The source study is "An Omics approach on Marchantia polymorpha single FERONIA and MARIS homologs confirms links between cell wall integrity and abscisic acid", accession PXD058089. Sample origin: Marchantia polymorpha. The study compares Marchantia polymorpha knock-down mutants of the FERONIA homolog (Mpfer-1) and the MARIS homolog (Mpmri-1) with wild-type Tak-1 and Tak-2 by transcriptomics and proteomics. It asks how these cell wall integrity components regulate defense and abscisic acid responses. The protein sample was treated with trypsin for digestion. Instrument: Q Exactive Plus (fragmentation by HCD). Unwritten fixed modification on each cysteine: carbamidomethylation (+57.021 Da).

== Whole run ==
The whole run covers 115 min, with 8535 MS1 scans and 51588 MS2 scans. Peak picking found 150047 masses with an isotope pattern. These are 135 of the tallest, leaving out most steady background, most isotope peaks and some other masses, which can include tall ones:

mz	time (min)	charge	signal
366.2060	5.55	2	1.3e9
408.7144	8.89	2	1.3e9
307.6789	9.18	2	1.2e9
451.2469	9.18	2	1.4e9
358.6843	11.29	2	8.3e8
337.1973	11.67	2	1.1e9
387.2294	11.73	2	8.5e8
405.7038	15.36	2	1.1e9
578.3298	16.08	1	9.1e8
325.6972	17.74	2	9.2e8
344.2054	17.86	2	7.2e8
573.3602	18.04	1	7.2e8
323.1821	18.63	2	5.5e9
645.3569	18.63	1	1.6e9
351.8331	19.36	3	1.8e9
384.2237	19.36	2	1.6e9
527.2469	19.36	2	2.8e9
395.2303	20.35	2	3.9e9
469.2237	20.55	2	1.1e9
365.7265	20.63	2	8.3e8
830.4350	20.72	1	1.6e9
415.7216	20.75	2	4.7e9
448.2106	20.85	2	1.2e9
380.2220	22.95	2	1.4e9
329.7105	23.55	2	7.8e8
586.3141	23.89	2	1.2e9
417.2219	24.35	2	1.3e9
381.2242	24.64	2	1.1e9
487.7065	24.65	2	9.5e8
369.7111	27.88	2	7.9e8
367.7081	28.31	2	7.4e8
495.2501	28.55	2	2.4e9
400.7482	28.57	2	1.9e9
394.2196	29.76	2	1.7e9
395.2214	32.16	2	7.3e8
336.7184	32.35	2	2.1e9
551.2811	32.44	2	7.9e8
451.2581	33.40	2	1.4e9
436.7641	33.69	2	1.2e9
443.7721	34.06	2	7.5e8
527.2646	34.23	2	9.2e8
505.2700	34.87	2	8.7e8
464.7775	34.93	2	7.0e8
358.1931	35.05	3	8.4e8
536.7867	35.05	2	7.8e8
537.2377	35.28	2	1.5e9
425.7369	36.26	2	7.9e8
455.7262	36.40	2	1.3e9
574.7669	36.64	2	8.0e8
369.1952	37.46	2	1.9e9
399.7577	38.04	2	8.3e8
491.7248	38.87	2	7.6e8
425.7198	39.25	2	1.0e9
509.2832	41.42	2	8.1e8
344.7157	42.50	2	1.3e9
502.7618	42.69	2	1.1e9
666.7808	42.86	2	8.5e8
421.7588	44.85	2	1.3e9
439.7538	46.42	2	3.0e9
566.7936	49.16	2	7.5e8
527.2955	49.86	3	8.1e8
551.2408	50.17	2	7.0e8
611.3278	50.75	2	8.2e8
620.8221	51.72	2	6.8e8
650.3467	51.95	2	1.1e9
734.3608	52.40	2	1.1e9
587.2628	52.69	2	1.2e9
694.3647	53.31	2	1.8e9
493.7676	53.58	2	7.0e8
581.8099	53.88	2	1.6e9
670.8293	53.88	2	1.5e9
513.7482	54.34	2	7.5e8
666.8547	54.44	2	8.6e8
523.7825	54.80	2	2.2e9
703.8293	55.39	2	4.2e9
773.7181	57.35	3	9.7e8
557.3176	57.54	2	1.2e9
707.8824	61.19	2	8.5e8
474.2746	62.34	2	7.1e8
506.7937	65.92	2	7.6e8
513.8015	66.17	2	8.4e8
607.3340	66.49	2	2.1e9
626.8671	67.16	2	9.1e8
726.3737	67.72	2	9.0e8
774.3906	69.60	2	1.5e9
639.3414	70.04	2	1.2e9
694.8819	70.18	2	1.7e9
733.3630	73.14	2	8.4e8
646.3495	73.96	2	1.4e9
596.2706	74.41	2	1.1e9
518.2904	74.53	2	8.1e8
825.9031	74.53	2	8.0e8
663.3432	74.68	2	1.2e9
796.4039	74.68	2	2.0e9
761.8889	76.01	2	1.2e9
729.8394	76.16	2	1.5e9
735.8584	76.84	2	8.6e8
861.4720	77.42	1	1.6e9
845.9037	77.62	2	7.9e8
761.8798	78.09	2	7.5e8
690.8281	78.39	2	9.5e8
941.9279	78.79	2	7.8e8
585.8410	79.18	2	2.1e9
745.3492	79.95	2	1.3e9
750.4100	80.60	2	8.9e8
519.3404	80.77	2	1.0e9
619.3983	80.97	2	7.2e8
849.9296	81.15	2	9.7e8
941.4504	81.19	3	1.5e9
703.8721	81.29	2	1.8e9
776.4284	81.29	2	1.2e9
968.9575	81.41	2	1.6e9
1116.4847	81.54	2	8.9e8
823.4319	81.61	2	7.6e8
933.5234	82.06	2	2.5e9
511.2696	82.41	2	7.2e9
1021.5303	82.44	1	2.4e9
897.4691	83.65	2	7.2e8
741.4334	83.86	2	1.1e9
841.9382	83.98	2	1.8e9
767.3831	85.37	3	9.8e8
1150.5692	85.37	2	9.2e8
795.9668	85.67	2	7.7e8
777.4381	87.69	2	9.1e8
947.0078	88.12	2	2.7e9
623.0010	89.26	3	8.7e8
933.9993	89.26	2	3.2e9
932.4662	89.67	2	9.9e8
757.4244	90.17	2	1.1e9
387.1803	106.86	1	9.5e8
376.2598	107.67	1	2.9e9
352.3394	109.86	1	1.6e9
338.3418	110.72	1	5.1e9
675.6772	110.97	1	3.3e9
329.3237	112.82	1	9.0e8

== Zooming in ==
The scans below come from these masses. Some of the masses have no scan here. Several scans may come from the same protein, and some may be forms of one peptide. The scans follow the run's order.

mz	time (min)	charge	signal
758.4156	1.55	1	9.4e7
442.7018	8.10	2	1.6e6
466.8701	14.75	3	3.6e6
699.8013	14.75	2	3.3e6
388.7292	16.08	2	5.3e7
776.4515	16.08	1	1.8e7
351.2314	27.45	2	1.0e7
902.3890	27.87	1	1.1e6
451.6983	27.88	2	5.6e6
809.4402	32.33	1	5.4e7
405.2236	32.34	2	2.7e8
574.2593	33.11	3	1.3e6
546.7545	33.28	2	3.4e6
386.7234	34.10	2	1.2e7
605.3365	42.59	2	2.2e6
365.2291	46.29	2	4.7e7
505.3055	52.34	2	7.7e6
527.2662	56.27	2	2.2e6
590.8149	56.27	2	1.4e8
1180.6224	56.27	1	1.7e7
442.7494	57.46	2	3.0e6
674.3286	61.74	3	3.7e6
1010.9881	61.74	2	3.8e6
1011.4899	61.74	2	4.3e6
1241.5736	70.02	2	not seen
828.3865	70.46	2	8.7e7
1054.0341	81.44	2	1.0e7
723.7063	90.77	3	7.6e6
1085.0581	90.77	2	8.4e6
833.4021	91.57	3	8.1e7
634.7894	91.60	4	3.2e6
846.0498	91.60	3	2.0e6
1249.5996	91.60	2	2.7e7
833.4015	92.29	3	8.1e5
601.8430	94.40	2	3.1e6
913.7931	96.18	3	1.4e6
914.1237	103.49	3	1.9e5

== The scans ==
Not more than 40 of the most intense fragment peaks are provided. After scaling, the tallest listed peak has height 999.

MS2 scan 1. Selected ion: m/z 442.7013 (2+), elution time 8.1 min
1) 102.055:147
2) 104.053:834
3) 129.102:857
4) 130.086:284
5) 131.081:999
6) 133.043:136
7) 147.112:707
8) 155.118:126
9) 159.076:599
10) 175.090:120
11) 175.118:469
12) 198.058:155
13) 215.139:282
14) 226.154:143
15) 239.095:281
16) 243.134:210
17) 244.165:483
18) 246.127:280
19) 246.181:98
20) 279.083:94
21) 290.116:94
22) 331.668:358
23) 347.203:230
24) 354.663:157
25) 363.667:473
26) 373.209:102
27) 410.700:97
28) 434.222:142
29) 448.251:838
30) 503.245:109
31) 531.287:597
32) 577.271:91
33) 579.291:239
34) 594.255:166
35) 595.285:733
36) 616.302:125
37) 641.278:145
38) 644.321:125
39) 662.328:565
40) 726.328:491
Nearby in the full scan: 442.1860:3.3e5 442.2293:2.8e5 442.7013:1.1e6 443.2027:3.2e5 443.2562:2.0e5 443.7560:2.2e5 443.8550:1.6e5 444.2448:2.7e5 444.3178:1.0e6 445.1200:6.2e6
Matched peaks: 175.118 = y1 +R | 347.203 = y3 +TA | 448.251 = y4 +T | 595.285 = y5 +M(ox) | 726.328 = y6 +M | 363.667 = y6++ | 159.076 = b2 +SA | 290.116 = b3 +M | 531.287 = y5-CH4SO | 577.271 = y5-H2O | 662.328 = y6-CH4SO | 331.668 = y6-CH4SO++ | 354.663 = y6-H2O++ | 131.081 = a2 | 410.700 = p-CH4SO++ | 279.083 = int MM(ox) | 104.053 = immonium M
First choice: SAMM(ox)TTAR
Certainty: 0.95

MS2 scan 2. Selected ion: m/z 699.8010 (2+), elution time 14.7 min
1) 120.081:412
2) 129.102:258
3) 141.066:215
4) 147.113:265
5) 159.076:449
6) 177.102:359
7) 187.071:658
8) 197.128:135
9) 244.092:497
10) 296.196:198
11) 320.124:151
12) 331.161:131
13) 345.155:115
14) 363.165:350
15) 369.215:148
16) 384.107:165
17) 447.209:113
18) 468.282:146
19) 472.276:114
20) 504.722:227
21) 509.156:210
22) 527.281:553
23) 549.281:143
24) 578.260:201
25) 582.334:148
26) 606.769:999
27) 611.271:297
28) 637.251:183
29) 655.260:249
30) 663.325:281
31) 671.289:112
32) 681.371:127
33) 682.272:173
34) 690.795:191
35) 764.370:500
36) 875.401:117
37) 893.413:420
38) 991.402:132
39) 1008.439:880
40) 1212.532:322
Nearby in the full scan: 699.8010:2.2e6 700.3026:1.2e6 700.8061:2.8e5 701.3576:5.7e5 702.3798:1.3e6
Matched peaks: 147.113 = y1 +K | 549.281 = y4 +CNK | 663.325 = y5 +N | 764.370 = y6 +T | 893.413 = y7 +E | 447.209 = y7++ | 1008.439 = y8 +D | 504.722 = y8++ | 578.260 = y9++ +F | 1212.532 = y10 +G | 606.769 = y10++ | 671.289 = y11++ +E | 187.071 = b2 +GE | 244.092 = b3 +G | 129.102 = y1-H2O | 875.401 = y7-H2O | 159.076 = a2 | 690.795 = p-H2O++ | 320.124 = int GFD | 120.081 = immonium F
First choice: GEGFDETNCNKK
Certainty: 0.99

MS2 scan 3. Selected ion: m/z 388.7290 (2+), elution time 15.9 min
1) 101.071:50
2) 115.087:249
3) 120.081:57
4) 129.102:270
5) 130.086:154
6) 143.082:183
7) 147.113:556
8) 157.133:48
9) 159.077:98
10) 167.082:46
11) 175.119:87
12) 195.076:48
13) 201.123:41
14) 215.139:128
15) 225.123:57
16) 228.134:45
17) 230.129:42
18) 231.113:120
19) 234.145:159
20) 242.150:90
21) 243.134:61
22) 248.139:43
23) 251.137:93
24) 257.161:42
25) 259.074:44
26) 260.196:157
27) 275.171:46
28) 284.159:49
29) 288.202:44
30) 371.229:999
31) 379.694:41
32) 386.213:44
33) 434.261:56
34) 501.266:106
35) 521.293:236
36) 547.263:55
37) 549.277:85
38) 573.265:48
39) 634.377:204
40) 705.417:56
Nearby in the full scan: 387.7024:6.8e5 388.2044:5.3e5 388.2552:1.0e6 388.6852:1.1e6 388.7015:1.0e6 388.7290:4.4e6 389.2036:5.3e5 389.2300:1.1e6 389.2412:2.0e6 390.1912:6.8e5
Matched peaks: 147.113 = y1 +K | 234.145 = y2 +S | 434.261 = y4 +TV | 521.293 = y5 +S | 634.377 = y6 +L | 705.417 = y7 +A | 143.082 = b2 +AA | 129.102 = y1-H2O | 130.086 = y1-NH3 | 115.087 = a2
First choice: AALSTVSK
Certainty: 0.99

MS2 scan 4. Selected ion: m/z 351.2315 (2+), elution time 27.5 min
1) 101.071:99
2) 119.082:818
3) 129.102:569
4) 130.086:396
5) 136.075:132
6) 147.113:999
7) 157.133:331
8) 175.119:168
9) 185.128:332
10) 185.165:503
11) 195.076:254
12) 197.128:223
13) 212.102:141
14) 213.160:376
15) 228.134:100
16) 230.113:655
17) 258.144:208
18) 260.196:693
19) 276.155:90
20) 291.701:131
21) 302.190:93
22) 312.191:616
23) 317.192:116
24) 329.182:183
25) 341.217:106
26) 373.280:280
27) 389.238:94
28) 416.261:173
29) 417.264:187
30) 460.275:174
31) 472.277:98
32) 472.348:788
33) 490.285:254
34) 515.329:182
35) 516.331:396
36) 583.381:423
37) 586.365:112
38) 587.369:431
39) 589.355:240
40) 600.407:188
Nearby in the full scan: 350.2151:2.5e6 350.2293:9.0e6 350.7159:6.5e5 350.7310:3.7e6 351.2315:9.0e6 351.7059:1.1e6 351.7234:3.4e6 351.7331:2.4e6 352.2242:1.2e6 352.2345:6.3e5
Matched peaks: 147.113 = y1 +K | 260.196 = y2 +L | 472.348 = y4 +LV | 600.407 = y6 +AG | 230.113 = b3 +TAG | 129.102 = y1-H2O | 130.086 = y1-NH3 | 583.381 = y6-NH3 | 212.102 = b3-H2O | 341.217 = int AGLV
First choice: TAGLVLK
Certainty: 0.45

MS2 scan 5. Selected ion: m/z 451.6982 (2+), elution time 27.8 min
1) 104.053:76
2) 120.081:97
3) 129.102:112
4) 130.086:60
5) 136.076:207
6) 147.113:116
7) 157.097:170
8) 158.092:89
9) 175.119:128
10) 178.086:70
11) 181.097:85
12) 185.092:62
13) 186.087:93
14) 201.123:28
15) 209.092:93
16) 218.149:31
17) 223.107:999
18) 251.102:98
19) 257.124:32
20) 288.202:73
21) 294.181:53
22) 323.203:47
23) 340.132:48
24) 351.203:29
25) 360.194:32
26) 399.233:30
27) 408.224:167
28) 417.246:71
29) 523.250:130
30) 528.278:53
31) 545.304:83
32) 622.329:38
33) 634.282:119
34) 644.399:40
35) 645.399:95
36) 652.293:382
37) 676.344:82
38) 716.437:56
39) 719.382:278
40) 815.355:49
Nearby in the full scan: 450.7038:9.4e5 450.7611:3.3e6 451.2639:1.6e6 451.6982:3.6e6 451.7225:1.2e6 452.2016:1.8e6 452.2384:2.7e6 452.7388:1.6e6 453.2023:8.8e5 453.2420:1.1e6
Matched peaks: 147.113 = y1 +K | 294.181 = y2 +F | 351.203 = y3 +G | 408.224 = y4 +G | 523.250 = y5 +D | 652.293 = y6 +E | 815.355 = y7 +Y | 251.102 = b2 +SY | 129.102 = y1-H2O | 130.086 = y1-NH3 | 634.282 = y6-H2O | 223.107 = a2 | 120.081 = immonium F | 136.076 = immonium Y
First choice: SYEDGGFK
Certainty: 0.99

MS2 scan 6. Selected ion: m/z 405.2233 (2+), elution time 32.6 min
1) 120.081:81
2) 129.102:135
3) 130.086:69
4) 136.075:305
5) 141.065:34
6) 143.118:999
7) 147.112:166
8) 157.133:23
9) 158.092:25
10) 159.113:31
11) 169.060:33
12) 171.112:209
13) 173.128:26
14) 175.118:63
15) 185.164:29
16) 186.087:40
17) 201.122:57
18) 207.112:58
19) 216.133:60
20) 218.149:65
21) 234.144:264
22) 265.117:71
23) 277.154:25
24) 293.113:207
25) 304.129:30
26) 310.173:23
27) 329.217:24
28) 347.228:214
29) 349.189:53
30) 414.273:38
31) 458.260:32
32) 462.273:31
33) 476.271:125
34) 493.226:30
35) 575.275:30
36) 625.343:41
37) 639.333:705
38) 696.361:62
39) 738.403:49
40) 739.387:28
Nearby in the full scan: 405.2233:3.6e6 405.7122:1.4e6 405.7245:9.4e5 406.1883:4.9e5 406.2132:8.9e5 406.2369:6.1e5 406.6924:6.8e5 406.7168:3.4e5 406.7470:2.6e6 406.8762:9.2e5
Matched peaks: 147.112 = y1 +K | 234.144 = y2 +S | 347.228 = y3 +L | 476.271 = y4 +E | 639.333 = y5 +Y | 738.403 = y6 +V | 171.112 = b2 +AV | 129.102 = y1-H2O | 130.086 = y1-NH3 | 216.133 = y2-H2O | 329.217 = y3-H2O | 458.260 = y4-H2O | 143.118 = a2 | 173.128 = int LS-CO | 201.122 = int LS | 265.117 = int YE-CO | 293.113 = int YE | 493.226 = int YELS | 136.075 = immonium Y
First choice: AVYELSK
Certainty: 0.99

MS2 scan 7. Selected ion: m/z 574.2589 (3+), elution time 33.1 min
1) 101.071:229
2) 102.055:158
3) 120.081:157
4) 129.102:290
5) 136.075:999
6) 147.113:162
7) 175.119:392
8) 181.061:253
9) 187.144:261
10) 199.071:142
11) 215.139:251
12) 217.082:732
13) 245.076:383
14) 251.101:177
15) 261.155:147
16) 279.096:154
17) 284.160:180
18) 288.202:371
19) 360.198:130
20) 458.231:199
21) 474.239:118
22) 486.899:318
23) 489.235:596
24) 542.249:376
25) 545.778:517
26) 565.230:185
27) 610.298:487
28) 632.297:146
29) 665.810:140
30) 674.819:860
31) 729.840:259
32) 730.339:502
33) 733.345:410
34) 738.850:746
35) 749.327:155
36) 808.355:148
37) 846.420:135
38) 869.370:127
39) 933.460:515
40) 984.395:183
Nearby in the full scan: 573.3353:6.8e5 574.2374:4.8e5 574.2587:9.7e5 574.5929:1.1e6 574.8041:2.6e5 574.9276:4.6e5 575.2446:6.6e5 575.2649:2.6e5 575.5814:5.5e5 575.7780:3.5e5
Matched peaks: 175.119 = y1 +R | 489.235 = y8++ | 545.778 = y9++ +I | 610.298 = y10++ +E | 674.819 = y11++ +E | 738.850 = y12++ +Q | 245.076 = b2 +DE | 665.810 = y11-H2O++ | 729.840 = y12-H2O++ | 730.339 = y12-NH3++ | 217.082 = a2 | 101.071 = immonium Q | 102.055 = immonium E
First choice: DEQEEIGREEETTR
Certainty: 0.90

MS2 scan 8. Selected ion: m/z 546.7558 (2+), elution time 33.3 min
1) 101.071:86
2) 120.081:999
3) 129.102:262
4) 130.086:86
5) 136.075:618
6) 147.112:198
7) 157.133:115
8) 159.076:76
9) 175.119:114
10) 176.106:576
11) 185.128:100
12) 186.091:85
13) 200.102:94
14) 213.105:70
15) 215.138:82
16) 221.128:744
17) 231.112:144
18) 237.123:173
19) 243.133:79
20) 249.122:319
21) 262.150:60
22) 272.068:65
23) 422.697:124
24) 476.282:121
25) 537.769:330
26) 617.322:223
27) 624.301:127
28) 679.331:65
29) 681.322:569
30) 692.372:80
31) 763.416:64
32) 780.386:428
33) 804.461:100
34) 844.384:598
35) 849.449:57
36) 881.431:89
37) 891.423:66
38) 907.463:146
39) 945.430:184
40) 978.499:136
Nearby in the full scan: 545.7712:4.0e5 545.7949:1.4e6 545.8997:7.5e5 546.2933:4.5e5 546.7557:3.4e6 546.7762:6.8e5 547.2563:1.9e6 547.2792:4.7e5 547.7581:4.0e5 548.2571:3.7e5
Matched peaks: 147.112 = y1 +K | 624.301 = y6 | 681.322 = y7 +G | 844.384 = y8 +Y | 422.697 = y8++ | 945.430 = y9 +T | 249.122 = b2 +FT | 129.102 = y1-H2O | 130.086 = y1-NH3 | 617.322 = y7-CH4SO | 780.386 = y8-CH4SO | 881.431 = y9-CH4SO | 231.112 = b2-H2O | 221.128 = a2 | 120.081 = immonium F | 136.075 = immonium Y
First choice: FTYGGM(ox)SSVK
Certainty: 0.99

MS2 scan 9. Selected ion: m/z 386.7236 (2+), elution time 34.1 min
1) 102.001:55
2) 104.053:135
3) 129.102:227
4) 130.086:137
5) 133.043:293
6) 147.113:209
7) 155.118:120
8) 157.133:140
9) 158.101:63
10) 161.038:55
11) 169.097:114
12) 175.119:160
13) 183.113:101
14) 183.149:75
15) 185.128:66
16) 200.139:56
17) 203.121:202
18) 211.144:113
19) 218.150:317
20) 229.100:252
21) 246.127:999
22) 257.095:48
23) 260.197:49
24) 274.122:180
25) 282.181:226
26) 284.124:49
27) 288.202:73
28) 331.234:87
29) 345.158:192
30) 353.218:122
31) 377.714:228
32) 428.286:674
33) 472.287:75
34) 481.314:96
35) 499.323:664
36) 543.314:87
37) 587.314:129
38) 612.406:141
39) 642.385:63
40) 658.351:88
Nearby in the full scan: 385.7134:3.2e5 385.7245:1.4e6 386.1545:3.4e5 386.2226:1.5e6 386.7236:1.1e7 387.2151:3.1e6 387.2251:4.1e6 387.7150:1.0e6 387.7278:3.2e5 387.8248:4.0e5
Matched peaks: 147.113 = y1 +K | 260.197 = y2 +I | 331.234 = y3 +A | 499.323 = y5 +PA | 274.122 = b2 +WS | 129.102 = y1-H2O | 130.086 = y1-NH3 | 246.127 = a2 | 377.714 = p-H2O++ | 353.218 = int PAAI
First choice: WSPAAIK
Certainty: 0.60

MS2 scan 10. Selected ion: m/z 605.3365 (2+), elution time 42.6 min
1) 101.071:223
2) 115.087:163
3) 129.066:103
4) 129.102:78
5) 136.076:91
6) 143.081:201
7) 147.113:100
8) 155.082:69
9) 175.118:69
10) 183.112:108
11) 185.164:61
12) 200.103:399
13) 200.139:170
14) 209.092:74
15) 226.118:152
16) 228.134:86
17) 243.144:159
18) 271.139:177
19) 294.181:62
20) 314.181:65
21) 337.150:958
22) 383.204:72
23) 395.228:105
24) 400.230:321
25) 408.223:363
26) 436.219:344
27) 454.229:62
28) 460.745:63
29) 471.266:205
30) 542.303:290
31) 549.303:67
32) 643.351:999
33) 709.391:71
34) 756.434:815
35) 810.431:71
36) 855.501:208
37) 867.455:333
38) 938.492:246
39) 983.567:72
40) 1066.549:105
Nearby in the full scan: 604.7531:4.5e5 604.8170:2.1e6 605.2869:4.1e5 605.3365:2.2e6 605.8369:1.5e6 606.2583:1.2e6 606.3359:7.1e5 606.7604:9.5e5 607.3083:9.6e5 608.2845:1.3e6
Matched peaks: 175.118 = y1 +R | 400.230 = y4 +PAG | 471.266 = y5 +A | 542.303 = y6 +A | 643.351 = y7 +T | 756.434 = y8 +I | 855.501 = y9 +V | 983.567 = y10 +Q | 454.229 = b4 | 810.431 = b8 | 383.204 = y4-NH3 | 209.092 = b2-H2O | 337.150 = b3-H2O | 436.219 = b4-H2O | 549.303 = b5-H2O | 129.066 = int AG | 200.139 = int QV-CO | 226.118 = int PQ | 228.134 = int QV | 101.071 = immonium Q
First choice: EPQVITAAPAGR
Certainty: 0.90
Looks chimeric with: AAGAAGTNSITFK, 2+, precursor 604.82. Ions: 143.081 = b2 | 147.113 = y1 | 200.103 = b3 | 271.139 = b4 | 294.181 = y2 | 395.228 = y3 | 709.391 = y6 | 867.455 = y8 | 938.492 = y9 | 1066.549 = y11

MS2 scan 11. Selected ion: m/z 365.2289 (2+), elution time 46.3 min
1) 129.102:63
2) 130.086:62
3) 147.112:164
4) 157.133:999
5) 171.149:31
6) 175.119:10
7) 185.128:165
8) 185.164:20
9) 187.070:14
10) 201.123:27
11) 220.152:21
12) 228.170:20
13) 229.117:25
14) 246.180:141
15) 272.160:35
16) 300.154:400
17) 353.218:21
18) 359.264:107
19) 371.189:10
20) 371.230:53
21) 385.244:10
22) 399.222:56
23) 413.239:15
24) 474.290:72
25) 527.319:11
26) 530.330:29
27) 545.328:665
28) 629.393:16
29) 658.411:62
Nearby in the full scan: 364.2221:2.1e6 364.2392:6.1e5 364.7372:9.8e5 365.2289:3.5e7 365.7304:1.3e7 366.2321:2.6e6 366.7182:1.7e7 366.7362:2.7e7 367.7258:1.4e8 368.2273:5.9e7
Matched peaks: 147.112 = y1 +K | 246.180 = y2 +V | 359.264 = y3 +L | 545.328 = y5 +EG | 658.411 = y6 +L | 185.128 = b2 +AL | 371.189 = b4 +EG | 129.102 = y1-H2O | 130.086 = y1-NH3 | 228.170 = y2-H2O | 527.319 = y5-H2O | 157.133 = a2 | 187.070 = int EG | 300.154 = int LEG | 399.222 = int EGLV | 413.239 = int LEGL
First choice: ALEGLVK
Certainty: 0.80

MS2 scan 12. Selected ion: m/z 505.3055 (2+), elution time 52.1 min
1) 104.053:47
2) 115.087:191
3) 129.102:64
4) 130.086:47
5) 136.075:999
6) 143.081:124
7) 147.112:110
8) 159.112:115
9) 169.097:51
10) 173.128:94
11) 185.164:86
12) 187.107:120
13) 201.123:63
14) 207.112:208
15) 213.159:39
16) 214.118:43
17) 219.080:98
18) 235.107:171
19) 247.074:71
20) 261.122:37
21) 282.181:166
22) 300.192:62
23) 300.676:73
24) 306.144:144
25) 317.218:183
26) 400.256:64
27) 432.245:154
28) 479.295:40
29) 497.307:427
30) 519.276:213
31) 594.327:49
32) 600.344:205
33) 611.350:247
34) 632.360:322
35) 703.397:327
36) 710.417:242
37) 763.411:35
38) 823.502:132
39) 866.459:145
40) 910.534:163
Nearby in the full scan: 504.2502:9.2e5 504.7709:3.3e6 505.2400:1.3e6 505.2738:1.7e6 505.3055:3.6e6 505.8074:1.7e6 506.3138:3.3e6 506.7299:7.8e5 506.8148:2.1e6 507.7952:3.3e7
Matched peaks: 147.112 = y1 +K | 400.256 = y4 +PGV | 497.307 = y5 +P | 611.350 = y6 +N | 710.417 = y7 +V | 823.502 = y8 +I | 910.534 = y9 +S | 187.107 = b2 +VS | 300.192 = b3 +I | 129.102 = y1-H2O | 130.086 = y1-NH3 | 594.327 = y6-NH3 | 169.097 = b2-H2O | 282.181 = b3-H2O | 159.112 = a2
First choice: VSIVNPPGVK
Certainty: 0.99

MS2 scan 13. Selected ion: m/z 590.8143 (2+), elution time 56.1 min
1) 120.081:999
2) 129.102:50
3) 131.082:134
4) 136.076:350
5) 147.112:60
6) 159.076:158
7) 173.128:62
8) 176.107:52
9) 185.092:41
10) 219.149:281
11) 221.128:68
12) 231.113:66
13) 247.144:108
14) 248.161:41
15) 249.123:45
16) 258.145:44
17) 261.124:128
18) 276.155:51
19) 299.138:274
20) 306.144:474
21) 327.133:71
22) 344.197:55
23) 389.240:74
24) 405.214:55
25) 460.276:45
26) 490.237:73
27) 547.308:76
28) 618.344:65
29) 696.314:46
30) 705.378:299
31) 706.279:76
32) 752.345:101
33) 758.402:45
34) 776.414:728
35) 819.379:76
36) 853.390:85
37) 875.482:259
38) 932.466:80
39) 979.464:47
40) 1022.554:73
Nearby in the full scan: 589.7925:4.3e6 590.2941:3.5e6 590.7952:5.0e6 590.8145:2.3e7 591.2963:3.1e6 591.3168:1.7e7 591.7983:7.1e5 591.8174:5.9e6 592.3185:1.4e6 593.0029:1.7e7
Matched peaks: 147.112 = y1 +K | 276.155 = y2 +E | 389.240 = y3 +L | 460.276 = y4 +A | 547.308 = y5 +S | 618.344 = y6 +A | 705.378 = y7 +S | 776.414 = y8 +A | 875.482 = y9 +V | 1022.554 = y10 +F | 159.076 = b2 +SA | 306.144 = b3 +F | 405.214 = b4 +V | 129.102 = y1-H2O | 258.145 = y2-H2O | 758.402 = y8-H2O | 131.082 = a2 | 219.149 = int FV-CO | 247.144 = int FV | 120.081 = immonium F
First choice: SAFVASASALEK
Certainty: 0.99

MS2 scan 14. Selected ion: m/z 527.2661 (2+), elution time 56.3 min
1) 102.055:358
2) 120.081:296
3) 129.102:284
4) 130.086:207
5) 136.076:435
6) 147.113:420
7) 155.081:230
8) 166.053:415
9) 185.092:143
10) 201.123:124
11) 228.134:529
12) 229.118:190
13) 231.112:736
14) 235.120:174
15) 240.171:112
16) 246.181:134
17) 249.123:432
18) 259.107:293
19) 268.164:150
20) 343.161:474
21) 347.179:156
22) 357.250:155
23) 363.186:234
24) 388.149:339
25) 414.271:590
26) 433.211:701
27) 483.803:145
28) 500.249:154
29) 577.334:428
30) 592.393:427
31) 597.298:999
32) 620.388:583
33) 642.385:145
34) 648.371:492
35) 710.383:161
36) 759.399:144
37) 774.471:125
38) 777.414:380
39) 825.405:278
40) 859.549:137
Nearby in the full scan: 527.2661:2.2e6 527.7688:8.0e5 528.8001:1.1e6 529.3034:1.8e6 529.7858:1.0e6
Matched peaks: 147.113 = y1 +K | 357.250 = y3 +PI | 414.271 = y4 +G | 577.334 = y5 +Y | 648.371 = y6 +A | 777.414 = y7 +E | 129.102 = y1-H2O | 130.086 = y1-NH3 | 759.399 = y7-H2O | 259.107 = b2-H2O | 388.149 = b3-H2O | 102.055 = a1 | 249.123 = a2 | 268.164 = int GPI | 120.081 = immonium F | 136.076 = immonium Y
First choice: EFEAYGPIK
Certainty: 0.99

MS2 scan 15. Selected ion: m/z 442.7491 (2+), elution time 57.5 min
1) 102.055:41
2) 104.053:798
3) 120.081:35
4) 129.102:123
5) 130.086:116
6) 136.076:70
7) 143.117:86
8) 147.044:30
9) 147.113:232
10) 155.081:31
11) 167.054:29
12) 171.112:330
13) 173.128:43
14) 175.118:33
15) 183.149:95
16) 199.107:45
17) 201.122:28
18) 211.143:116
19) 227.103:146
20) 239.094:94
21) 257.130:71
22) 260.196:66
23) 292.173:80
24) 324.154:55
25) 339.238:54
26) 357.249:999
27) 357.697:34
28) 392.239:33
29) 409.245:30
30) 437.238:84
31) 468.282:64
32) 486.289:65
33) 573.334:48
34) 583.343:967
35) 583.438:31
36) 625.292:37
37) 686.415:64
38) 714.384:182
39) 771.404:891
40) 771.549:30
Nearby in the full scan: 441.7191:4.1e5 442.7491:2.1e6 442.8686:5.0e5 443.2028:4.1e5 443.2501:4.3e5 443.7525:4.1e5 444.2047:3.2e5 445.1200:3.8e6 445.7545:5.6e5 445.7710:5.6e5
Matched peaks: 147.113 = y1 +K | 260.196 = y2 +L | 357.249 = y3 +P | 486.289 = y4 +E | 583.343 = y5 +P | 292.173 = y5++ | 714.384 = y6 +M | 357.697 = y6++ | 771.404 = y7 +G | 171.112 = b2 +IG | 129.102 = y1-H2O | 130.086 = y1-NH3 | 339.238 = y3-H2O | 468.282 = y4-H2O | 143.117 = a2 | 183.149 = int PL-CO | 199.107 = int PE-CO | 211.143 = int PL | 227.103 = int PE | 324.154 = int PEP | 437.238 = int PEPL | 102.055 = immonium E | 104.053 = immonium M
First choice: IGMPEPLK
Certainty: 0.99

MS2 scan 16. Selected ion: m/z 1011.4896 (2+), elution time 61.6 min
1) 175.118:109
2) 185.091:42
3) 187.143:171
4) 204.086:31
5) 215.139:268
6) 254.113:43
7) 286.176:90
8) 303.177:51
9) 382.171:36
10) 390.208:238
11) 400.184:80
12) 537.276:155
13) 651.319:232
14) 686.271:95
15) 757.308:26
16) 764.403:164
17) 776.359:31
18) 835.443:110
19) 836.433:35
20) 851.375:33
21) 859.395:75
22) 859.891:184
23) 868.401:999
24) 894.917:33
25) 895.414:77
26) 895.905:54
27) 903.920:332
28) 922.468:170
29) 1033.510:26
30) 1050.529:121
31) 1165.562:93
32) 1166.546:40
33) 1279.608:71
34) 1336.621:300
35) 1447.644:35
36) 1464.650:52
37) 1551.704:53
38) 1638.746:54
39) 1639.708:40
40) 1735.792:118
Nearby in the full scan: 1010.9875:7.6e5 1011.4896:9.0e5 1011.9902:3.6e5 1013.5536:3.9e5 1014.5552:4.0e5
Matched peaks: 175.118 = y1 +R | 303.177 = y2 +Q | 390.208 = y3 +S | 537.276 = y4 +F | 651.319 = y5 +N | 764.403 = y6 +L | 835.443 = y7 +A | 922.468 = y8 +S | 1050.529 = y9 +Q | 1165.562 = y10 +D | 1279.608 = y11 +N | 1336.621 = y12 +G | 1551.704 = y14 +SQ | 776.359 = y14++ | 1638.746 = y15 +S | 1735.792 = y16 +P | 868.401 = y16++ | 903.920 = y17++ +A | 215.139 = b2 +TL | 286.176 = b3 +A | 1033.510 = y9-NH3 | 1447.644 = y13-NH3 | 859.395 = y16-H2O++ | 859.891 = y16-NH3++ | 894.917 = y17-H2O++ | 895.414 = y17-NH3++ | 187.143 = a2 | 185.091 = int PS | 400.184 = int PSSQ
First choice: TLAPSSQGNDQSALNFSQR as its M+1 isotope
Certainty: 0.99

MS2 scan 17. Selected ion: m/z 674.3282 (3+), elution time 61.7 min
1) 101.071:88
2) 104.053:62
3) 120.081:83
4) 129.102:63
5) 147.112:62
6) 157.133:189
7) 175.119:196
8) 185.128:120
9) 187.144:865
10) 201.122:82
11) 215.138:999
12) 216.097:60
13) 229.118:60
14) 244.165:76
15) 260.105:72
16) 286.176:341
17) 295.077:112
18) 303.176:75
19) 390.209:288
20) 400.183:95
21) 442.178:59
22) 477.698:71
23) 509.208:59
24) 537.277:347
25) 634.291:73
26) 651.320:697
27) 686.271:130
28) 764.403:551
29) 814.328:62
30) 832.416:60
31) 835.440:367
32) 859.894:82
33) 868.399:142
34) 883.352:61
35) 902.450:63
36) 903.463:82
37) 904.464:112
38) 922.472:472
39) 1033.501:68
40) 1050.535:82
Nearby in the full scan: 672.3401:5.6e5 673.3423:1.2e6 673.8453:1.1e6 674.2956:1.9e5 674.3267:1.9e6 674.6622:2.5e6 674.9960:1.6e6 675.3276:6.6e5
Matched peaks: 175.119 = y1 +R | 303.176 = y2 +Q | 390.209 = y3 +S | 537.277 = y4 +F | 651.320 = y5 +N | 764.403 = y6 +L | 835.440 = y7 +A | 922.472 = y8 +S | 1050.535 = y9 +Q | 868.399 = y16++ | 215.138 = b2 +TL | 286.176 = b3 +A | 634.291 = y5-NH3 | 904.464 = y8-H2O | 1033.501 = y9-NH3 | 859.894 = y16-NH3++ | 187.144 = a2 | 157.133 = int LA-CO | 185.128 = int LA | 216.097 = int SQ | 400.183 = int PSSQ | 101.071 = immonium Q | 120.081 = immonium F
First choice: TLAPSSQGNDQSALNFSQR
Certainty: 0.99

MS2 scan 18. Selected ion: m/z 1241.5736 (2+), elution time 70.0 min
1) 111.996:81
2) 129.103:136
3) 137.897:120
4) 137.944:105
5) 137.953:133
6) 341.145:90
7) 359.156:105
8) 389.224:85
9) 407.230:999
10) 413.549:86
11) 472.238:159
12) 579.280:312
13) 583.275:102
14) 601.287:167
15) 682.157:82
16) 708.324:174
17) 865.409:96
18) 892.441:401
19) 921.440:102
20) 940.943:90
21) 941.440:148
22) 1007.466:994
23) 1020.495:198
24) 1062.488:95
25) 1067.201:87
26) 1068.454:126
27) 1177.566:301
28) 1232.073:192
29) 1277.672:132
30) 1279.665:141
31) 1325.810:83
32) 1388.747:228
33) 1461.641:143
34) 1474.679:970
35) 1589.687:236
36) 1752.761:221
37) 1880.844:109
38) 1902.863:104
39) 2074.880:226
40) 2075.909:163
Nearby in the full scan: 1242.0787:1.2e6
Matched peaks: 407.230 = y3 +PYK | 579.280 = y5 +GD | 708.324 = y6 +E | 921.440 = y8 +NV | 1020.495 = y9 +V | 1474.679 = y13 | 1589.687 = y14 +D | 1752.761 = y15 +Y | 1880.844 = y16 +K | 940.943 = y16++ | 359.156 = b4 | 472.238 = b5 +L | 601.287 = b6 +E | 892.441 = b8 +KY | 1007.466 = b9 +D | 1461.641 = b13 | 1902.863 = b17 | 2074.880 = b19 +GD | 129.103 = y1-H2O | 341.145 = b4-H2O | 583.275 = b6-H2O | 1232.073 = p-H2O++ | 941.440 = y16++ iso1
First choice: AASELEKYDPQNDVNVEGDPYK as its M+1 isotope
Certainty: 0.99

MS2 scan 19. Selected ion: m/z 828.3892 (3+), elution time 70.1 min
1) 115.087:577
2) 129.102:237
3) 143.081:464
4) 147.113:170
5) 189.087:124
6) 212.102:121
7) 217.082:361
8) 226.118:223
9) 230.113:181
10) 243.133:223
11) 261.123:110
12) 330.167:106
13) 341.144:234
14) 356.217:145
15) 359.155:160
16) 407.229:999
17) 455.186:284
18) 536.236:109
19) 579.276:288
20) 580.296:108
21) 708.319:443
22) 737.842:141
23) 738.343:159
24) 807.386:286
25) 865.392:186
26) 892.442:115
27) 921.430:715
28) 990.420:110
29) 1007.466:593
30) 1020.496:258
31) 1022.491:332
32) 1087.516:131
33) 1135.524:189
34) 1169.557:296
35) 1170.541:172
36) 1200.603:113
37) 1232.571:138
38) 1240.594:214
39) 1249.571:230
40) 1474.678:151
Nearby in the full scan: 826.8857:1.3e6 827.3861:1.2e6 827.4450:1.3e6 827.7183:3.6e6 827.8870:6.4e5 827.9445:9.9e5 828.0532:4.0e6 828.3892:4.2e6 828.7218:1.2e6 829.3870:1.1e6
Matched peaks: 147.113 = y1 +K | 407.229 = y3 +PY | 579.276 = y5 +GD | 708.319 = y6 +E | 807.386 = y7 +V | 921.430 = y8 +N | 1020.496 = y9 +V | 1135.524 = y10 +D | 1249.571 = y11 +N | 1474.678 = y13 +PQ | 737.842 = y13++ | 143.081 = b2 +AA | 230.113 = b3 +S | 359.155 = b4 +E | 892.442 = b8 | 1007.466 = b9 +D | 1232.571 = b11 +PQ | 129.102 = y1-H2O | 212.102 = b3-H2O | 341.144 = b4-H2O | 115.087 = a2 | 189.087 = int SE-CO | 217.082 = int SE | 226.118 = int PQ | 243.133 = int EL | 261.123 = int PY | 330.167 = int SEL | 455.186 = int DPQN | 536.236 = int EKYD | 738.343 = y13++ iso1
First choice: AASELEKYDPQNDVNVEGDPYK as its M+2 isotope
Certainty: 0.99

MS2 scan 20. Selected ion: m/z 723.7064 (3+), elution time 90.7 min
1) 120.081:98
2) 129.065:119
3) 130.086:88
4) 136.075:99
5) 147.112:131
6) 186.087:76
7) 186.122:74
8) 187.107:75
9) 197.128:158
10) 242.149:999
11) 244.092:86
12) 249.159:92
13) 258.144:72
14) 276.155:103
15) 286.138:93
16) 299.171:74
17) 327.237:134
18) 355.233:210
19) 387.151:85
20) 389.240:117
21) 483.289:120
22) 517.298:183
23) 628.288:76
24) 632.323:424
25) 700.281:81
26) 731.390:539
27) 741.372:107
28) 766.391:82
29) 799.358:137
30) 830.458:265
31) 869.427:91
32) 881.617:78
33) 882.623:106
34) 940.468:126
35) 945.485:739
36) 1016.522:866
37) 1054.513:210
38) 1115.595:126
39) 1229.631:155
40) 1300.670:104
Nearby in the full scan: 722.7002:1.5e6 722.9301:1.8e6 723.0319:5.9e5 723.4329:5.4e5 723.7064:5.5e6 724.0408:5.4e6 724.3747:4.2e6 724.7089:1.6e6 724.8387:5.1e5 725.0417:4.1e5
Matched peaks: 147.112 = y1 +K | 276.155 = y2 +E | 389.240 = y3 +L | 517.298 = y4 +Q | 632.323 = y5 +D | 731.390 = y6 +V | 830.458 = y7 +V | 945.485 = y8 +D | 1016.522 = y9 +A | 1115.595 = y10 +V | 1229.631 = y11 +N | 1300.670 = y12 +A | 129.065 = b2 +GA | 242.149 = b3 +L | 355.233 = b4 +L | 483.289 = b6 +GA | 741.372 = b8 +EE | 869.427 = b9 +Q | 940.468 = b10 +A | 1054.513 = b11 +N | 130.086 = y1-NH3 | 258.144 = y2-H2O | 327.237 = a4 | 186.087 = int AN | 244.092 = int DQ | 286.138 = int VAD | 387.151 = int EEQ
First choice: GALLGAEEQANVADVVDQLEK
Certainty: 0.99

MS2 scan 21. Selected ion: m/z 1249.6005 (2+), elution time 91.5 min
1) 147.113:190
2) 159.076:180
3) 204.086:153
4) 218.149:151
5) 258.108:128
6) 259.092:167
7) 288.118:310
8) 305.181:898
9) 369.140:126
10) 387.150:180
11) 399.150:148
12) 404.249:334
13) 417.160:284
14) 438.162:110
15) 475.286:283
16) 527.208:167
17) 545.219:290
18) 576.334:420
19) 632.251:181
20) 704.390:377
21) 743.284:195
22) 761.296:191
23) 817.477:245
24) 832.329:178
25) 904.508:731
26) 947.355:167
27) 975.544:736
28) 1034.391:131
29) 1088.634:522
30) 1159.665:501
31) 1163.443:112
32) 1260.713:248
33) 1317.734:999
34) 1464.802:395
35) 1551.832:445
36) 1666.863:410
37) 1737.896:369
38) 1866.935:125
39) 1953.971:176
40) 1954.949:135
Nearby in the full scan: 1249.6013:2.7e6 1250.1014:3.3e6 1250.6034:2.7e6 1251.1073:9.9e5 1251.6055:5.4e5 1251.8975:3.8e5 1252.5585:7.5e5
Matched peaks: 147.113 = y1 +K | 218.149 = y2 +A | 305.181 = y3 +S | 404.249 = y4 +V | 475.286 = y5 +A | 576.334 = y6 +T | 704.390 = y7 +Q | 817.477 = y8 +L | 904.508 = y9 +S | 975.544 = y10 +A | 1088.634 = y11 +L | 1159.665 = y12 +A | 1260.713 = y13 +T | 1317.734 = y14 +G | 1464.802 = y15 +F | 1551.832 = y16 +S | 1666.863 = y17 +D | 1737.896 = y18 +A | 1866.935 = y19 +E | 1953.971 = y20 +S | 159.076 = b2 +SA | 288.118 = b3 +E | 417.160 = b4 +E | 545.219 = b5 +Q | 632.251 = b6 +S | 761.296 = b7 +E | 832.329 = b8 +A | 947.355 = b9 +D | 1034.391 = b10 +S | 399.150 = b4-H2O | 527.208 = b5-H2O | 743.284 = b7-H2O | 1163.443 = b11-H2O | 258.108 = int EQ | 259.092 = int EE | 369.140 = int EEQ-H2O | 387.150 = int EEQ
First choice: SAEEQSEADSFGTALASLQTAVSAK
Certainty: 0.99

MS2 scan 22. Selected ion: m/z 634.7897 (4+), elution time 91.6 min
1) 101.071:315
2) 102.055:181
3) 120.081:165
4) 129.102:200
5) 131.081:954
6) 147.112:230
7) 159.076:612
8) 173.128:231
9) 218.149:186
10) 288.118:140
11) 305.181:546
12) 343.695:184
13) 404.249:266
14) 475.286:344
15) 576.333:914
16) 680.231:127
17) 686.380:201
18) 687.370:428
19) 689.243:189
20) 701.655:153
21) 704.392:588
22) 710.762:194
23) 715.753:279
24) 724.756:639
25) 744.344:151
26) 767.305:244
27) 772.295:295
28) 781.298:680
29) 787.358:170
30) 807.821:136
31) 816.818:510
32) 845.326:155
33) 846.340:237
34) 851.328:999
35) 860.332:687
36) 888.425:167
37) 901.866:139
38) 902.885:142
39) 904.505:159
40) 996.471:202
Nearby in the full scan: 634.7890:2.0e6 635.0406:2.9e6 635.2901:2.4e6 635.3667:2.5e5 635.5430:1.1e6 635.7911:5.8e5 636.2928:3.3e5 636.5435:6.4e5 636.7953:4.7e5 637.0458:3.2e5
Compared with scan 21, the neutral mass is about 37.94 Da heavier. Shared peaks include scan 21's y1, y2, y3, y4, y5, y6, y7 and y9.
Matched peaks: 147.112 = y1 +K | 218.149 = y2 +A | 305.181 = y3 +S | 404.249 = y4 +V | 475.286 = y5 +A | 576.333 = y6 +T | 704.392 = y7 +Q | 904.505 = y9 +SL | 888.425 = y18++ | 996.471 = y20++ +SE | 159.076 = b2 +SA | 288.118 = b3 +E | 129.102 = y1-H2O | 686.380 = y7-H2O | 687.370 = y7-NH3 | 343.695 = y7-H2O++ | 131.081 = a2 | 101.071 = immonium Q | 102.055 = immonium E | 120.081 = immonium F
First choice: SAEEQSEADSFGTALASLQTAVSAK and a calcium ion in place of two protons (+37.947 Da), position not fixed by the fragments
Certainty: 0.90

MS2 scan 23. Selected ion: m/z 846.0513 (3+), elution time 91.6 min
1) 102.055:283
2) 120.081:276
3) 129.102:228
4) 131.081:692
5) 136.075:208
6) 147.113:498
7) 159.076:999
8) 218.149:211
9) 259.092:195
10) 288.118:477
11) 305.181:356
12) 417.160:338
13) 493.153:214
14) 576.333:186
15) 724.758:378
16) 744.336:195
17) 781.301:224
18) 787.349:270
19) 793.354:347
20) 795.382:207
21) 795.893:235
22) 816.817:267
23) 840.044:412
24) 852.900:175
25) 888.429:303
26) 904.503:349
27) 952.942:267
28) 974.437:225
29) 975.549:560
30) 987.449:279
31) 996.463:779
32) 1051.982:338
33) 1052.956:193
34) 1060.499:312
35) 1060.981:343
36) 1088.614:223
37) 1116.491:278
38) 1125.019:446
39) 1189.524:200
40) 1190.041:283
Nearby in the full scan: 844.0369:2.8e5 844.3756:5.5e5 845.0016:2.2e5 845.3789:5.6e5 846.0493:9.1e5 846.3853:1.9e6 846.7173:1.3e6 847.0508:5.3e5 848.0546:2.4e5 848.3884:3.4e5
The same neutral mass as scan 22, in a different charge state and at about the same time. Shared peaks include scan 22's b3, y1, y2, y3, y6, y9, y18++ and y20++.
Matched peaks: 147.113 = y1 +K | 218.149 = y2 +A | 305.181 = y3 +S | 576.333 = y6 +TAV | 904.503 = y9 +SLQ | 975.549 = y10 +A | 1088.614 = y11 +L | 852.900 = y17++ | 888.429 = y18++ +A | 952.942 = y19++ +E | 996.463 = y20++ +S | 1060.499 = y21++ +Q | 1125.019 = y22++ +E | 1189.524 = y23++ +E | 793.354 = y23+++ | 159.076 = b2 +SA | 288.118 = b3 +E | 417.160 = b4 +E | 129.102 = y1-H2O | 987.449 = y20-H2O++ | 1051.982 = y21-NH3++ | 1116.491 = y22-NH3++ | 131.081 = a2 | 840.044 = p-H2O+++ | 259.092 = int EE | 102.055 = immonium E | 120.081 = immonium F
First choice: SAEEQSEADSFGTALASLQTAVSAK with a calcium ion in place of two protons (+37.947 Da) (unlocalised)
Certainty: 0.90

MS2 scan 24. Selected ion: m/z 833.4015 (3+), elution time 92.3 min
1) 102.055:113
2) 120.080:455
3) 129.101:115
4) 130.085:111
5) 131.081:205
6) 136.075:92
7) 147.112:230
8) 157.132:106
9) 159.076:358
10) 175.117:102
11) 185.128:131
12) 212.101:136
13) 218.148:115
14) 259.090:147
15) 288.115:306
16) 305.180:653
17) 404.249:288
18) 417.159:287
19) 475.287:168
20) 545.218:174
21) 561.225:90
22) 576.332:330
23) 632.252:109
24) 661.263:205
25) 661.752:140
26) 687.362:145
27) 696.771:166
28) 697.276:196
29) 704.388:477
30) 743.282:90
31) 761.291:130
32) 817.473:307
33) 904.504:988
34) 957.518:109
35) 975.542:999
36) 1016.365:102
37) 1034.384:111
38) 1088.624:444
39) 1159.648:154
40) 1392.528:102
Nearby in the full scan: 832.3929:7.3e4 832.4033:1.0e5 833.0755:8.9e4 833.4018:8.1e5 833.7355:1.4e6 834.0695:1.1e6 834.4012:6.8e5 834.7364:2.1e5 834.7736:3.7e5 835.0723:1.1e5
The same neutral mass as scan 21, at another charge. The peaks in common include scan 21's y4, y5, y6, y7, y8, y9, y10 and y11.
Matched peaks: 147.112 = y1 +K | 218.148 = y2 +A | 305.180 = y3 +S | 404.249 = y4 +V | 475.287 = y5 +A | 576.332 = y6 +T | 704.388 = y7 +Q | 817.473 = y8 +L | 904.504 = y9 +S | 975.542 = y10 +A | 1088.624 = y11 +L | 159.076 = b2 +SA | 288.115 = b3 +E | 417.159 = b4 +E | 545.218 = b5 +Q | 632.252 = b6 +S | 761.291 = b7 +E | 1034.384 = b10 +ADS | 129.101 = y1-H2O | 130.085 = y1-NH3 | 687.362 = y7-NH3 | 743.282 = b7-H2O | 1016.365 = b10-H2O | 131.081 = a2 | 157.132 = int AL-CO | 185.128 = int AL | 259.090 = int EE | 102.055 = immonium E | 120.080 = immonium F
First choice: SAEEQSEADSFGTALASLQTAVSAK
Certainty: 0.99

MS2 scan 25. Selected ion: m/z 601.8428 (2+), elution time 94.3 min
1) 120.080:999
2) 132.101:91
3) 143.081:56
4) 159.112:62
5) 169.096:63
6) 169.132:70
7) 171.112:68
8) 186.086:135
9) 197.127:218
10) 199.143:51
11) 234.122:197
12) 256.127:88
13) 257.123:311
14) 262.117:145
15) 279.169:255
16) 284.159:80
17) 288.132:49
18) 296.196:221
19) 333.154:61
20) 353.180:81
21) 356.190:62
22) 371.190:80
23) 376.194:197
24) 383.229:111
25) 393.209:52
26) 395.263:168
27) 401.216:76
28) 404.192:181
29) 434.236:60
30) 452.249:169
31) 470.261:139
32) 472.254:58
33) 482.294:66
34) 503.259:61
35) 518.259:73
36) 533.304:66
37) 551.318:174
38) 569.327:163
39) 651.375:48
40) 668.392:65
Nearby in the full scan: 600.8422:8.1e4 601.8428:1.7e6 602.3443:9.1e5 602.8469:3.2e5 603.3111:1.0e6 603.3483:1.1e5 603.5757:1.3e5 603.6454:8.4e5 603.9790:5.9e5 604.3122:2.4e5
Matched peaks: 132.101 = y1 +L | 279.169 = y2 +F | 393.209 = y3 +N | 371.190 = b4 | 470.261 = b5 +V | 569.327 = b6 +V | 668.392 = b7 +V | 518.259 = y5-NH3 | 169.096 = b2-H2O | 256.127 = b3-H2O | 353.180 = b4-H2O | 452.249 = b5-H2O | 551.318 = b6-H2O | 159.112 = a2 | 143.081 = int AA | 169.132 = int PV-CO | 171.112 = int VA | 186.086 = int AN | 197.127 = int PV | 199.143 = int VV | 234.122 = int NF-CO | 257.123 = int AAN | 262.117 = int NF | 284.159 = int SPV | 296.196 = int PVV | 333.154 = int ANF | 356.190 = int VAAN | 383.229 = int SPVV | 395.263 = int PVVV | 404.192 = int AANF | 120.080 = immonium F
First choice: VSSPVVVAANFL
Certainty: 0.99

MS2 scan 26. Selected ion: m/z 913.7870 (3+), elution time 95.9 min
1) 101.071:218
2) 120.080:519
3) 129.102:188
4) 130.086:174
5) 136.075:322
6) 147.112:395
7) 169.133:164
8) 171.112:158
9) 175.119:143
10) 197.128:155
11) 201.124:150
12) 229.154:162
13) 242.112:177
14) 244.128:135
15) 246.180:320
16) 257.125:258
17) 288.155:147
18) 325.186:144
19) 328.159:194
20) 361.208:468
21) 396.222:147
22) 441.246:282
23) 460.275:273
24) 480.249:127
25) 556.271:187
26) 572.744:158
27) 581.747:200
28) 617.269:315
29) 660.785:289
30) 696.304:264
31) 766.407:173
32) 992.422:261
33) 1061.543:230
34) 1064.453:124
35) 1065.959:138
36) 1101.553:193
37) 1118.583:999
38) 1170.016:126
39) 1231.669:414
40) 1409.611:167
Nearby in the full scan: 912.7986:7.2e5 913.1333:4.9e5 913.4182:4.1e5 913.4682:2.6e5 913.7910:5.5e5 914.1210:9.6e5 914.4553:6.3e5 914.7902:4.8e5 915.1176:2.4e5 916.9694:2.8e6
Matched peaks: 147.112 = y1 +K | 246.180 = y2 +V | 361.208 = y3 +D | 460.275 = y4 +V | 1061.543 = y9 | 1118.583 = y10 +G | 1231.669 = y11 +L | 257.125 = b3 +AGQ | 328.159 = b4 +A | 441.246 = b5 +L | 556.271 = b6 +D | 992.422 = b10 | 1409.611 = b15 | 129.102 = y1-H2O | 130.086 = y1-NH3 | 229.154 = y2-NH3 | 1101.553 = y10-NH3 | 101.071 = a2 | 171.112 = int AV | 120.080 = immonium F
First choice: AGQALDSSDFSTASAVLGSNTWIVDVK
Certainty: 0.99

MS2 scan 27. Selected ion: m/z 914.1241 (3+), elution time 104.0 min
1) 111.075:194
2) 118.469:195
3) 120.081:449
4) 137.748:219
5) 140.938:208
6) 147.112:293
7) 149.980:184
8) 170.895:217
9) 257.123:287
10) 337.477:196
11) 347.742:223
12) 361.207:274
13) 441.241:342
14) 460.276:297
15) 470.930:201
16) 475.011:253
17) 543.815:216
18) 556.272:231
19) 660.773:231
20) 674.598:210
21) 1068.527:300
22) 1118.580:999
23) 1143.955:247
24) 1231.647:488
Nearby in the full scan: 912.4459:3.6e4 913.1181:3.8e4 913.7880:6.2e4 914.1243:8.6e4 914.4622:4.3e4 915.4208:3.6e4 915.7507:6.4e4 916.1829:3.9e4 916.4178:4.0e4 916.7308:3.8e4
Matched peaks: 147.112 = y1 +K | 361.207 = y3 +DV | 460.276 = y4 +V | 1118.580 = y10 | 257.123 = b3 +AGQ | 441.241 = b5 +AL | 556.272 = b6 +D | 120.081 = immonium F
First choice: AGQALDSSDFSTASAVLGSNTWIVDVK as its M+1 isotope
Certainty: 0.90

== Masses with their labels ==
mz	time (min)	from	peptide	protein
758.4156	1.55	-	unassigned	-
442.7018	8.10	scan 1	SAMM(ox)TTAR	Uncharacterized protein (A0A176VWC2)
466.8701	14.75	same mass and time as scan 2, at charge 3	GEGFDETNCNKK	Uncharacterized protein (A0A176VWC2)
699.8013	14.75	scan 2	GEGFDETNCNKK	Uncharacterized protein (A0A176VWC2)
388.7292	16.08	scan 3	AALSTVSK	Maintenance of Photosystem II under High light 2 C-terminal domain-containing protein (A0A176WPT9)
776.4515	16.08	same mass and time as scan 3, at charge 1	AALSTVSK	Maintenance of Photosystem II under High light 2 C-terminal domain-containing protein (A0A176WPT9)
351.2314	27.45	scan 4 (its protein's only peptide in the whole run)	TAGLVLK (only a guess)	O-fucosyltransferase family protein (A0A2R6WM68), if the peptide is right (rests on one peptide)
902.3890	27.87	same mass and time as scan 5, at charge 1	SYEDGGFK	CCT domain-containing protein (A0A176W0G3)
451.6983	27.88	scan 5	SYEDGGFK	CCT domain-containing protein (A0A176W0G3)
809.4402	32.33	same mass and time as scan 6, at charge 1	AVYELSK	Maintenance of Photosystem II under High light 2 C-terminal domain-containing protein (A0A176WPT9)
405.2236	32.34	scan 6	AVYELSK	Maintenance of Photosystem II under High light 2 C-terminal domain-containing protein (A0A176WPT9)
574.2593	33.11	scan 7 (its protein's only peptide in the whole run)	DEQEEIGREEETTR	PGG domain-containing protein (A0A176VS49) (rests on one peptide)
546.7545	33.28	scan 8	FTYGGM(ox)SSVK	Plastid lipid-associated protein/fibrillin conserved domain-containing protein (A0A176WCU1)
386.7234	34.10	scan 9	WSPAAIK (uncertain)	Uncharacterized protein (A0A176VWC2), if the peptide is right
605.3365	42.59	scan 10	EPQVITAAPAGR	U1 small nuclear ribonucleoprotein 70 kDa (A0A176WLQ9)
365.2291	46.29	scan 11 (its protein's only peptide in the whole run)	ALEGLVK (uncertain)	Vacuolar protein 8 (A0A176VBG9), if the peptide is right (rests on one peptide)
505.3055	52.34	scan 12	VSIVNPPGVK	Uncharacterized protein (A0A176VWC2)
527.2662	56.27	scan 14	EFEAYGPIK	U1 small nuclear ribonucleoprotein 70 kDa (A0A176WLQ9)
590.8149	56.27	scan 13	SAFVASASALEK	Maintenance of Photosystem II under High light 2 C-terminal domain-containing protein (A0A176WPT9)
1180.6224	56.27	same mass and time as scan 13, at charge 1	SAFVASASALEK	Maintenance of Photosystem II under High light 2 C-terminal domain-containing protein (A0A176WPT9)
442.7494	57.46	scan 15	IGMPEPLK	Plastid lipid-associated protein/fibrillin conserved domain-containing protein (A0A176WCU1)
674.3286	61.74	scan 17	TLAPSSQGNDQSALNFSQR	CCT domain-containing protein (A0A176W0G3)
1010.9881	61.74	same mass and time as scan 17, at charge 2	TLAPSSQGNDQSALNFSQR	CCT domain-containing protein (A0A176W0G3)
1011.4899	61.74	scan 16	TLAPSSQGNDQSALNFSQR as its M+1 isotope	CCT domain-containing protein (A0A176W0G3)
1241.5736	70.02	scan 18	AASELEKYDPQNDVNVEGDPYK as its M+1 isotope	U1 small nuclear ribonucleoprotein 70 kDa (A0A176WLQ9)
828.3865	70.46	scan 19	AASELEKYDPQNDVNVEGDPYK as its M+2 isotope	U1 small nuclear ribonucleoprotein 70 kDa (A0A176WLQ9)
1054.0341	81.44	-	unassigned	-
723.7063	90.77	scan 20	GALLGAEEQANVADVVDQLEK	Plastid lipid-associated protein/fibrillin conserved domain-containing protein (A0A176WCU1)
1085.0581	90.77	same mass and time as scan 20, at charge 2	GALLGAEEQANVADVVDQLEK	Plastid lipid-associated protein/fibrillin conserved domain-containing protein (A0A176WCU1)
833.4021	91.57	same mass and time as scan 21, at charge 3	SAEEQSEADSFGTALASLQTAVSAK	Maintenance of Photosystem II under High light 2 C-terminal domain-containing protein (A0A176WPT9)
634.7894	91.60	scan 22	SAEEQSEADSFGTALASLQTAVSAK and a calcium ion in place of two protons (+37.947 Da), position not fixed by the fragments	Maintenance of Photosystem II under High light 2 C-terminal domain-containing protein (A0A176WPT9)
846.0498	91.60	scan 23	SAEEQSEADSFGTALASLQTAVSAK plus a calcium ion in place of two protons (+37.947 Da), site not determined	Maintenance of Photosystem II under High light 2 C-terminal domain-containing protein (A0A176WPT9)
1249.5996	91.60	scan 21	SAEEQSEADSFGTALASLQTAVSAK	Maintenance of Photosystem II under High light 2 C-terminal domain-containing protein (A0A176WPT9)
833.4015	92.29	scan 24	SAEEQSEADSFGTALASLQTAVSAK	Maintenance of Photosystem II under High light 2 C-terminal domain-containing protein (A0A176WPT9)
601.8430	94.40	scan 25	VSSPVVVAANFL	Uncharacterized protein (A0A176VWC2)
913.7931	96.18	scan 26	AGQALDSSDFSTASAVLGSNTWIVDVK	Maintenance of Photosystem II under High light 2 C-terminal domain-containing protein (A0A176WPT9)
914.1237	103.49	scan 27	AGQALDSSDFSTASAVLGSNTWIVDVK as its M+1 isotope	Maintenance of Photosystem II under High light 2 C-terminal domain-containing protein (A0A176WPT9)

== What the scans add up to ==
- Scans 1, 2, 12 and 25: 4 peptides of Uncharacterized protein (AXG93_4443s1040, A0A176VWC2). These scans cover residues 204-215, 627-634, 748-757 and 807-818 of its 818 residues. Scan 9 may belong here too.
- Scans 3, 6, 13, 21, 22, 23, 24, 26 and 27: 5 peptides of Maintenance of Photosystem II under High light 2 C-terminal domain-containing protein (AXG93_2528s2120, A0A176WPT9). These scans cover residues 119-185 and 192-203 of its 217 residues.
- Scans 5, 16 and 17: 2 peptides of CCT domain-containing protein (AXG93_4368s1460, A0A176W0G3). These scans cover residues 360-378 and 444-451 of its 575 residues.
- Scans 8, 15 and 20: 3 peptides of Plastid lipid-associated protein/fibrillin conserved domain-containing protein (AXG93_2265s1010, A0A176WCU1). These scans cover residues 135-163 and 256-265 of its 322 residues.
- Scans 10, 14, 18 and 19: 3 peptides of U1 small nuclear ribonucleoprotein 70 kDa (AXG93_4773s1500, A0A176WLQ9). These scans cover residues 117-138, 157-165 and 283-294 of its 519 residues.